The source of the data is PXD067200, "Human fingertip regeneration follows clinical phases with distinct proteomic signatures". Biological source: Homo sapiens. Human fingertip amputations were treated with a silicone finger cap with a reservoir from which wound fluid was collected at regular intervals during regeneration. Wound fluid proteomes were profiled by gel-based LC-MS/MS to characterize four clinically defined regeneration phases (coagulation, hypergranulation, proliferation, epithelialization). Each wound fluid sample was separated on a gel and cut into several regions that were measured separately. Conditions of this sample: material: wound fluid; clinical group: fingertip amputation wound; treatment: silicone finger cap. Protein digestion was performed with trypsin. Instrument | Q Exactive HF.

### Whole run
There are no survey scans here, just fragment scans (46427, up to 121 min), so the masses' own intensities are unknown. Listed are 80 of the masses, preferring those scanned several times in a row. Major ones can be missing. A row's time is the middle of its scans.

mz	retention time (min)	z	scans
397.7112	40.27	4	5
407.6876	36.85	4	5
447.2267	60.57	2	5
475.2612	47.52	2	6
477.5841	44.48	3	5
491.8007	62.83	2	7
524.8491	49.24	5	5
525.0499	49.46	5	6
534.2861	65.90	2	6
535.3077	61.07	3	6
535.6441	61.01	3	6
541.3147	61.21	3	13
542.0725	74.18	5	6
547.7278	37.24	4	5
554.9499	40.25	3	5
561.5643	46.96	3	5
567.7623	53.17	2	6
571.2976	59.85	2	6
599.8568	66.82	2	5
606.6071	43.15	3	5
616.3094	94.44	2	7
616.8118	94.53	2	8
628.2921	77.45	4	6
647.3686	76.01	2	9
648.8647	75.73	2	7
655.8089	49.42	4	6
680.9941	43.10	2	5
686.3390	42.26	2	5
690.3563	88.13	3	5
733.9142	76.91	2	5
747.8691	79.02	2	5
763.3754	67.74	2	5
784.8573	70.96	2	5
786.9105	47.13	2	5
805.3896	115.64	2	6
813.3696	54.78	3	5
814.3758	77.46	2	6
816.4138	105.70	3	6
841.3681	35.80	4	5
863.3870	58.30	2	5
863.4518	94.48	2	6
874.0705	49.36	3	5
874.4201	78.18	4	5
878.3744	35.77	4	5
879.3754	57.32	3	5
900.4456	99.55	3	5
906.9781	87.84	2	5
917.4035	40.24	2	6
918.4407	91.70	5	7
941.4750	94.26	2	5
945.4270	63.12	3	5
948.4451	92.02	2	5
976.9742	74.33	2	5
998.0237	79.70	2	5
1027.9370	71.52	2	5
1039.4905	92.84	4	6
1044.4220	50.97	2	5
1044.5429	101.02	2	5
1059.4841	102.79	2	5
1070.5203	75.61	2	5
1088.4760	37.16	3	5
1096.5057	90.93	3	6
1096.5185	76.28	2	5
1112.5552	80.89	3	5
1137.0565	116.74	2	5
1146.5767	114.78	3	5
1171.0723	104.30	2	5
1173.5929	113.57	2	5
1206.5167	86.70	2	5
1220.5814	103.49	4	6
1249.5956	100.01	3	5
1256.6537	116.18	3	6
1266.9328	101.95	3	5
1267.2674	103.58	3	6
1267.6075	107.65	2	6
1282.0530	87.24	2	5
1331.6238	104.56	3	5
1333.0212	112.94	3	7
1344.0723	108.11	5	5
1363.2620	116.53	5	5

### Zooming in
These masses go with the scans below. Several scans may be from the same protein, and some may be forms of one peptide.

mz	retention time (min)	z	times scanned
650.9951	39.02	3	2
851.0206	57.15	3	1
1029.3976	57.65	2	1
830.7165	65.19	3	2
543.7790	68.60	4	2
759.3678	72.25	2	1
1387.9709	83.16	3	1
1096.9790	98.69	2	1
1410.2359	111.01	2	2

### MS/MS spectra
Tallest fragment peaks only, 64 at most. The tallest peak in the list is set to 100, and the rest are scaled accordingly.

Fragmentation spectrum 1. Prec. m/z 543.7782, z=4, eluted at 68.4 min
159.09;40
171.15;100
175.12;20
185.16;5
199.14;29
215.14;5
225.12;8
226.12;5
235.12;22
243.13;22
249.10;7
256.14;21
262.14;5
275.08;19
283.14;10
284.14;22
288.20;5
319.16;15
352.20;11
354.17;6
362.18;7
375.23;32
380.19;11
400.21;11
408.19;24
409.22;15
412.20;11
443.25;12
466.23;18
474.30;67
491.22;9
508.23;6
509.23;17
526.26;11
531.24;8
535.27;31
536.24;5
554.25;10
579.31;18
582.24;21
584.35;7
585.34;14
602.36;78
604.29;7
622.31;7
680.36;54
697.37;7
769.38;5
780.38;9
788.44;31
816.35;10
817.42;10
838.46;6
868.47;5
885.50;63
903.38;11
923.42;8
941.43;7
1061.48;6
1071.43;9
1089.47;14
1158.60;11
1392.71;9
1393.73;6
Interpreted peaks: 175.12 (y1 +R) | 288.20 (y2 +L) | 375.23 (y3 +S) | 474.30 (y4 +V) | 602.36 (y5 +Q) | 788.44 (y6 +W) | 885.50 (y7 +P) | 443.25 (y7(2+)) | 1158.60 (y9 +SW) | 1392.71 (y11 +PH) | 199.14 (b2 +VV) | 780.38 (b8) | 584.35 (y5-H2O) | 585.34 (y5-NH3) | 868.47 (y7-NH3) | 171.15 (a2) | 235.12 (internal HP) | 256.14 (internal WP-CO) | 275.08 (internal GGC(cam)) | 284.14 (internal WP) | 412.20 (internal PWQ) | 508.23 (internal PHSW) | 159.09 (immonium W)
What it could be:
1. VVGGC(cam)VAHPHSWPWQVSLR (99%)
Protein: Plasminogen (PLG, P00747)

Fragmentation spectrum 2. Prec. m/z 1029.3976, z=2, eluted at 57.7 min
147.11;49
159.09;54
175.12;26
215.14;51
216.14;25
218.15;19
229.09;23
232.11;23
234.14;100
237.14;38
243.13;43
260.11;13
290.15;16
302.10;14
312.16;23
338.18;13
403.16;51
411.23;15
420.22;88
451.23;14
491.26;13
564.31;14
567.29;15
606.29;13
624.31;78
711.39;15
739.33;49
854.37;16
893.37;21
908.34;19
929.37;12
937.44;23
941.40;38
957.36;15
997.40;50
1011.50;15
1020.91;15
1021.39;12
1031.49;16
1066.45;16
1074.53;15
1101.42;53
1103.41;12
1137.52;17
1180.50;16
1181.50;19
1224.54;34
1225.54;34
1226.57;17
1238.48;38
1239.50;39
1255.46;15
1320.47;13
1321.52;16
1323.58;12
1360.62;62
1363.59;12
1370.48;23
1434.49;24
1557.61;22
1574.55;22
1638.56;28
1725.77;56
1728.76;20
Interpreted peaks: 147.11 (y1 +K) | 234.14 (y2 +S) | 420.22 (y3 +W) | 567.29 (y4 +F) | 624.31 (y5 +G) | 739.33 (y6 +D) | 854.37 (y7 +D) | 941.40 (y8 +S) | 1101.42 (y9 +C(cam)) | 1238.48 (y10 +H) | 908.34 (y15(2+)) | 243.13 (b2 +IE) | 957.36 (b8) | 1434.49 (b12) | 1638.56 (b14 +GF) | 216.14 (y2-H2O) | 1321.52 (y11-CH4SO) | 893.37 (b8-CH4SO) | 1370.48 (b12-CH4SO) | 215.14 (a2) | 929.37 (a8) | 997.40 (parent-CH4SO(2+)) | 302.10 (internal EGD) | 159.09 (immonium W)
What it could be:
1. IEGDEEM(ox)HC(cam)SDDGFWSK (99%)
Protein: Complement factor H (CFH, P08603)

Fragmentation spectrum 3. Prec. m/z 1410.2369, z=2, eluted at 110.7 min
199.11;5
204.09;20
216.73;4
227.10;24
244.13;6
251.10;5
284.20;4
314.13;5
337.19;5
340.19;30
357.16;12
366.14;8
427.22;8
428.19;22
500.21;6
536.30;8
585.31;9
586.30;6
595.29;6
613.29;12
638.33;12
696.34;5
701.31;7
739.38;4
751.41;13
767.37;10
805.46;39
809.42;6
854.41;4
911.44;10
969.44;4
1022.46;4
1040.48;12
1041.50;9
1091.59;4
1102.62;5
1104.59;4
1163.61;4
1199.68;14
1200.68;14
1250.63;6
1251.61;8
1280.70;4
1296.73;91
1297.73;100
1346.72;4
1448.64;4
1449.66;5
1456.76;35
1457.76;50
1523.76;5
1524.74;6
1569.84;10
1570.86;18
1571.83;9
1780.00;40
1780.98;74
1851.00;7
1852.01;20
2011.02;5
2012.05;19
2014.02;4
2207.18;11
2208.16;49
Interpreted peaks: 805.46 (y7) | 1102.62 (y10 +PSI) | 1199.68 (y11 +P) | 1296.73 (y12 +P) | 1456.76 (y13 +C(cam)) | 1569.84 (y14 +I) | 1780.00 (y16 +PI) | 1851.00 (y17 +A) | 2011.02 (y18 +C(cam)) | 2207.18 (y20 +PV) | 500.21 (b4) | 613.29 (b5 +L) | 809.42 (b7 +PV) | 969.44 (b8 +C(cam)) | 1040.48 (b9 +A) | 1250.63 (b11 +PI) | 1523.76 (b13 +IC(cam)) | 595.29 (b5-H2O) | 1022.46 (b9-H2O) | 585.31 (a5) | 314.13 (internal SPE) | 340.19 (internal PEL) | 357.16 (internal PVC(cam)) | 427.22 (internal SPEL) | 428.19 (internal PVC(cam)A) | 536.30 (internal PELPV) | 638.33 (internal PVC(cam)API) | 696.34 (internal PELPVC(cam)) | 1200.68 (y11 M+1) | 1297.73 (y12 M+1) | 1457.76 (y13 M+1) | 1570.86 (y14 M+1)
What it could be:
1. WSPELPVC(cam)APIIC(cam)PPPSIPTFATLR (90%)
Protein: Beta-2-glycoprotein 1 (APOH, P02749)

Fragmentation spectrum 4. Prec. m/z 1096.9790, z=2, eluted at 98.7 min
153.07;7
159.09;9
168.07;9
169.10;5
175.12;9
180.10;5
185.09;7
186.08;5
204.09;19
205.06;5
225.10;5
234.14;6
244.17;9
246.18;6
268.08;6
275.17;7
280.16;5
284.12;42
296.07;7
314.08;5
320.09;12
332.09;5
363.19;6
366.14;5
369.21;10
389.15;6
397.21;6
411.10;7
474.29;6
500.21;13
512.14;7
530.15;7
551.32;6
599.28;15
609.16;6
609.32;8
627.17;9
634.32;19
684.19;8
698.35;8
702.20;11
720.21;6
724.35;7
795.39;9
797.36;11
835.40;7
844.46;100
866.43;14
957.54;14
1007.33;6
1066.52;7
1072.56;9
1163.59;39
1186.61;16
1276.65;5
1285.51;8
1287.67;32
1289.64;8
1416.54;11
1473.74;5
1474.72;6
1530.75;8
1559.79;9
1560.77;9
Interpreted peaks: 246.18 (y2 +VK) | 474.29 (y4 +EV) | 634.32 (y5 +C(cam)) | 844.46 (y7 +PI) | 957.54 (y8 +I) | 1072.56 (y9 +D) | 1186.61 (y10 +N) | 1287.67 (y11 +T) | 1473.74 (y12 +W) | 1530.75 (y13 +G) | 332.09 (b2 +(ac)-EC(cam)) | 720.21 (b6) | 314.08 (b2-H2O) | 530.15 (b4-H2O) | 702.20 (b6-H2O) | 389.15 (internal C(cam)EV) | 500.21 (internal PIC(cam)E) | 599.28 (internal PIC(cam)EV) | 698.35 (internal PIC(cam)EVV) | 159.09 (immonium W)
What it could be:
1. (ac)-EC(cam)DTDGWTNDIPIC(cam)EVVK (85%)
2. something unlisted (15%)
Protein: Complement factor H (CFH, P08603)

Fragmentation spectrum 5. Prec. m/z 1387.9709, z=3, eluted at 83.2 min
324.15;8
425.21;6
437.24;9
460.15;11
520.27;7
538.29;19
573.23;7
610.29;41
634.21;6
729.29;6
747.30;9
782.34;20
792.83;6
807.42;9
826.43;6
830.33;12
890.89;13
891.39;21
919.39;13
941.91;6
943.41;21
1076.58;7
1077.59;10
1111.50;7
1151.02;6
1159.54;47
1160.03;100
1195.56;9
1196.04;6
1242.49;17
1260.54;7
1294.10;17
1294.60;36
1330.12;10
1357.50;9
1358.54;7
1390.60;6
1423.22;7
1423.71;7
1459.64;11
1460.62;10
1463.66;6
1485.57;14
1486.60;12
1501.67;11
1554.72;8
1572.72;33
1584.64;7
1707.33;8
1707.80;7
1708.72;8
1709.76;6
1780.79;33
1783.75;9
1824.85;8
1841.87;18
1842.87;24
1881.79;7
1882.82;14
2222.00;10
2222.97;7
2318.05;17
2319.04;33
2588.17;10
Interpreted peaks: 425.21 (y3 +SYR) | 610.29 (y5 +GQ) | 782.34 (y7 +GD) | 919.39 (y8 +H) | 1242.49 (y10 +C(cam)Y) | 1357.50 (y11 +D) | 1485.57 (y12 +Q) | 1584.64 (y13 +V) | 792.83 (y13(2+)) | 1780.79 (y15 +PV) | 890.89 (y15(2+)) | 1881.79 (y16 +T) | 2318.05 (y20) | 1159.54 (y20(2+)) | 1294.10 (y23(2+) +PTA) | 573.23 (b5) | 747.30 (b7 +SS) | 943.41 (b9 +PV) | 1260.54 (b12 +STE) | 1501.67 (b14 +QL) | 1572.72 (b15 +A) | 1841.87 (b18 +PTA) | 1151.02 (y20-NH3(2+)) | 1842.87 (y34-NH3(2+)) | 729.29 (b7-H2O) | 1554.72 (b15-H2O) | 1824.85 (b18-NH3) | 324.15 (internal PPE) | 437.24 (internal PPEL) | 460.15 (internal PSC(cam)D) | 538.29 (internal PPELT) | 634.21 (internal PSC(cam)DSS) | 891.39 (y15(2+) M+1) | 1294.60 (y23(2+) M+1) | 2319.04 (y20 M+1)
What it could be:
1. IPSC(cam)DSSPVSTEQLAPTAPPELTPVVQDC(cam)YHGDGQSYR with an M+3 precursor (75%)
2. IPSC(cam)DSSPVSTEQLAPTAPPELTPVVQ(deam)DC(cam)YHGDGQSYR with an M+2 precursor (10%)
Protein: Plasminogen (PLG, P00747)

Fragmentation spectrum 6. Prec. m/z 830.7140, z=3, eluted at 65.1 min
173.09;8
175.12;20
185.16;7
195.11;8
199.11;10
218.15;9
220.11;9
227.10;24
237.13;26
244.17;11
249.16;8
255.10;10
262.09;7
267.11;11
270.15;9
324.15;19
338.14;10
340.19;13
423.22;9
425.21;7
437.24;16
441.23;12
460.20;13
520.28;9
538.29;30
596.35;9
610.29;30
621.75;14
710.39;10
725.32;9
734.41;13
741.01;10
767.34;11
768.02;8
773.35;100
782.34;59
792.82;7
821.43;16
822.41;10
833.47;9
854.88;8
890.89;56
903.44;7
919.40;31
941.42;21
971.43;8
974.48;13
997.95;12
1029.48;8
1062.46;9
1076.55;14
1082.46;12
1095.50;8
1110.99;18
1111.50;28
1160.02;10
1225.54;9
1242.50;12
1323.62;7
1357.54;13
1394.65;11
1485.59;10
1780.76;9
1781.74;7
Interpreted peaks: 175.12 (y1 +R) | 425.21 (y3 +SY) | 610.29 (y5 +GQ) | 725.32 (y6 +D) | 782.34 (y7 +G) | 919.40 (y8 +H) | 460.20 (y8(2+)) | 1082.46 (y9 +Y) | 1242.50 (y10 +C(cam)) | 621.75 (y10(2+)) | 1357.54 (y11 +D) | 1485.59 (y12 +Q) | 792.82 (y13(2+) +V) | 1780.76 (y15 +PV) | 890.89 (y15(2+)) | 941.42 (y16(2+) +T) | 997.95 (y17(2+) +L) | 1062.46 (y18(2+) +E) | 1110.99 (y19(2+) +P) | 741.01 (y19(3+)) | 773.35 (y20(3+) +P) | 173.09 (b2 +TA) | 270.15 (b3 +P) | 324.15 (internal PPE) | 340.19 (internal PEL) | 437.24 (internal PPEL) | 441.23 (internal PELT) | 538.29 (internal PPELT) | 1111.50 (y19(2+) M+1)
What it could be:
1. TAPPELTPVVQDC(cam)YHGDGQSYR (99%)
Protein: Plasminogen (PLG, P00747)

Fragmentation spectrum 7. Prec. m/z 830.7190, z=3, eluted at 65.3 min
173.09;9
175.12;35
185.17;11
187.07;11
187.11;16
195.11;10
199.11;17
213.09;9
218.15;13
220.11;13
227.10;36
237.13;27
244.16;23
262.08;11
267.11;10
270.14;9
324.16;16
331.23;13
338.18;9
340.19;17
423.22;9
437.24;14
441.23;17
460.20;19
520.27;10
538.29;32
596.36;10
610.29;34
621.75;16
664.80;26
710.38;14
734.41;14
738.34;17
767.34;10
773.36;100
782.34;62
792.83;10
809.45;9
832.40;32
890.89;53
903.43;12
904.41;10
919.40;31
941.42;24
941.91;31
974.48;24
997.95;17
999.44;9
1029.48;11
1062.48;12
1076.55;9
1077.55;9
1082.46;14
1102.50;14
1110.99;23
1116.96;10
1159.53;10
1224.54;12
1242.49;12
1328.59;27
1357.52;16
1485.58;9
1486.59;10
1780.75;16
The same precursor as scan 6 and at about the same time. The peaks in common include that scan's y13(2+), y15, y15(2+), y16(2+), y17(2+), y18(2+), y19(2+) and y20(3+).
Interpreted peaks: 175.12 (y1 +R) | 338.18 (y2 +Y) | 610.29 (y5 +GQS) | 782.34 (y7 +GD) | 919.40 (y8 +H) | 460.20 (y8(2+)) | 1082.46 (y9 +Y) | 1242.49 (y10 +C(cam)) | 621.75 (y10(2+)) | 1357.52 (y11 +D) | 1485.58 (y12 +Q) | 792.83 (y13(2+) +V) | 1780.75 (y15 +PV) | 890.89 (y15(2+)) | 941.42 (y16(2+) +T) | 997.95 (y17(2+) +L) | 1062.48 (y18(2+) +E) | 1110.99 (y19(2+) +P) | 1159.53 (y20(2+) +P) | 773.36 (y20(3+)) | 173.09 (b2 +TA) | 270.14 (b3 +P) | 710.38 (b7) | 1102.50 (y19-NH3(2+)) | 324.16 (internal PPE) | 340.19 (internal PEL) | 437.24 (internal PPEL) | 441.23 (internal PELT) | 538.29 (internal PPELT)
What it could be:
1. TAPPELTPVVQDC(cam)YHGDGQSYR (99%)
Protein: Plasminogen (PLG, P00747)

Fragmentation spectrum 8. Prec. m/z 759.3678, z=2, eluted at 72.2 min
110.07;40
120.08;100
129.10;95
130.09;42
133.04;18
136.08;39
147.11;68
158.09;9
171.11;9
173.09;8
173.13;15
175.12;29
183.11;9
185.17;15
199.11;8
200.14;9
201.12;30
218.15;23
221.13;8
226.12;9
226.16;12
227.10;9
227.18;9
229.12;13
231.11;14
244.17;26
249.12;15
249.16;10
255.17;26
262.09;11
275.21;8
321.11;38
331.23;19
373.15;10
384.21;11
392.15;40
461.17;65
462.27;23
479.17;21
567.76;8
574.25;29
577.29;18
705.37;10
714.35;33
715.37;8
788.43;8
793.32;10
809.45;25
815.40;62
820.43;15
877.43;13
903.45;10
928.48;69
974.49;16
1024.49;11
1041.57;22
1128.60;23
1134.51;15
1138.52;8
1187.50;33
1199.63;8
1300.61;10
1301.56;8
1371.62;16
Interpreted peaks: no assignments
What it could be: no reliable match

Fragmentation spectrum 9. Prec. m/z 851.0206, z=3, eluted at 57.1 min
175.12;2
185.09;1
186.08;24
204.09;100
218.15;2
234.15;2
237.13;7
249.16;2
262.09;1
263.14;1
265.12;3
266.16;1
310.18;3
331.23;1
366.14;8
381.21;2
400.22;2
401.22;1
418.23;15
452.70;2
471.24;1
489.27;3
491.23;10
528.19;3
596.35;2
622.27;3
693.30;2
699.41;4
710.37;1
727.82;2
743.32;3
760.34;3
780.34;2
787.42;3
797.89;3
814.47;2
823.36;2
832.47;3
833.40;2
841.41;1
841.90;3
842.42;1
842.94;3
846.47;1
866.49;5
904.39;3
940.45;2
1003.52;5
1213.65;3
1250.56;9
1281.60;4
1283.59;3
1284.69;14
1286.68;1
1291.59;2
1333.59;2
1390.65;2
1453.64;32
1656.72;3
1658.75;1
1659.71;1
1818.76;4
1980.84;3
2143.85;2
Interpreted peaks: 491.23 (y4) | 622.27 (y5 +M) | 693.30 (y6 +A) | 780.34 (y7 +S) | 760.34 (b7) | 743.32 (b7-NH3) | 186.08 (oxonium HexNAc-H2O) | 204.09 (oxonium HexNAc) | 366.14 (oxonium HexHexNAc) | 528.19 (oxonium Hex2HexNAc) | 1250.56 (Y0) | 1453.64 (Y1) | 1656.72 (Y2) | 1818.76 (Y3) | 1980.84 (Y4) | 185.09 (internal PS)
What it could be:
1. LGN(HexNAc4Hex3)WSAMPSC(cam)K with an M+2 precursor (90%)
Protein: Beta-2-glycoprotein 1 (APOH, P02749)

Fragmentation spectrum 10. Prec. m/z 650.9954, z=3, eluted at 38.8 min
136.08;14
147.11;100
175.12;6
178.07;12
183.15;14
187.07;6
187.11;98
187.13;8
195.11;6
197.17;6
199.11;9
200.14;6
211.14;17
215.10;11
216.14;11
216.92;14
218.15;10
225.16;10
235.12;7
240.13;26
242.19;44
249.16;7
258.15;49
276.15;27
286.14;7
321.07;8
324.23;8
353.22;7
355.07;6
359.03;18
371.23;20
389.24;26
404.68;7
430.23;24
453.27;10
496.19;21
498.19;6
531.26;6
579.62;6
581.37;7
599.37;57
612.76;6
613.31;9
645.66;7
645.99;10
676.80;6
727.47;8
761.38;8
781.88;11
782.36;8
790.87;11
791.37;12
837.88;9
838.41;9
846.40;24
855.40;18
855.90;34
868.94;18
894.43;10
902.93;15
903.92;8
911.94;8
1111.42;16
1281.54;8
Interpreted peaks: no assignments
What it could be: none found

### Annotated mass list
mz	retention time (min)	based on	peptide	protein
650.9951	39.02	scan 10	not assigned	-
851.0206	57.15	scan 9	LGN(HexNAc4Hex3)WSAMPSC(cam)K with an M+2 precursor	APOH
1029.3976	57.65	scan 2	IEGDEEM(ox)HC(cam)SDDGFWSK	CFH
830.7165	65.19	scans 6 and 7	TAPPELTPVVQDC(cam)YHGDGQSYR	PLG
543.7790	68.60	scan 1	VVGGC(cam)VAHPHSWPWQVSLR	PLG
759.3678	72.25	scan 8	not assigned	-
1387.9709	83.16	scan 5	IPSC(cam)DSSPVSTEQLAPTAPPELTPVVQDC(cam)YHGDGQSYR with an M+3 precursor (uncertain)	PLG
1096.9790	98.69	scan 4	(ac)-EC(cam)DTDGWTNDIPIC(cam)EVVK	CFH
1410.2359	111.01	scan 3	WSPELPVC(cam)APIIC(cam)PPPSIPTFATLR	APOH

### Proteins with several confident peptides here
- Scans 1, 5, 6 and 7: 3 peptides of Plasminogen (PLG, P00747). These scans cover residues 349-386 and 581-599 of its 810 residues.
- Scans 2 and 4: 2 peptides of Complement factor H (CFH, P08603). These scans cover residues 128-145 and 184-200 of its 1231 residues.
- Scans 3 and 9: 2 peptides of Beta-2-glycoprotein 1 (APOH, P02749). These scans cover residues 130-154 and 251-261 of its 345 residues.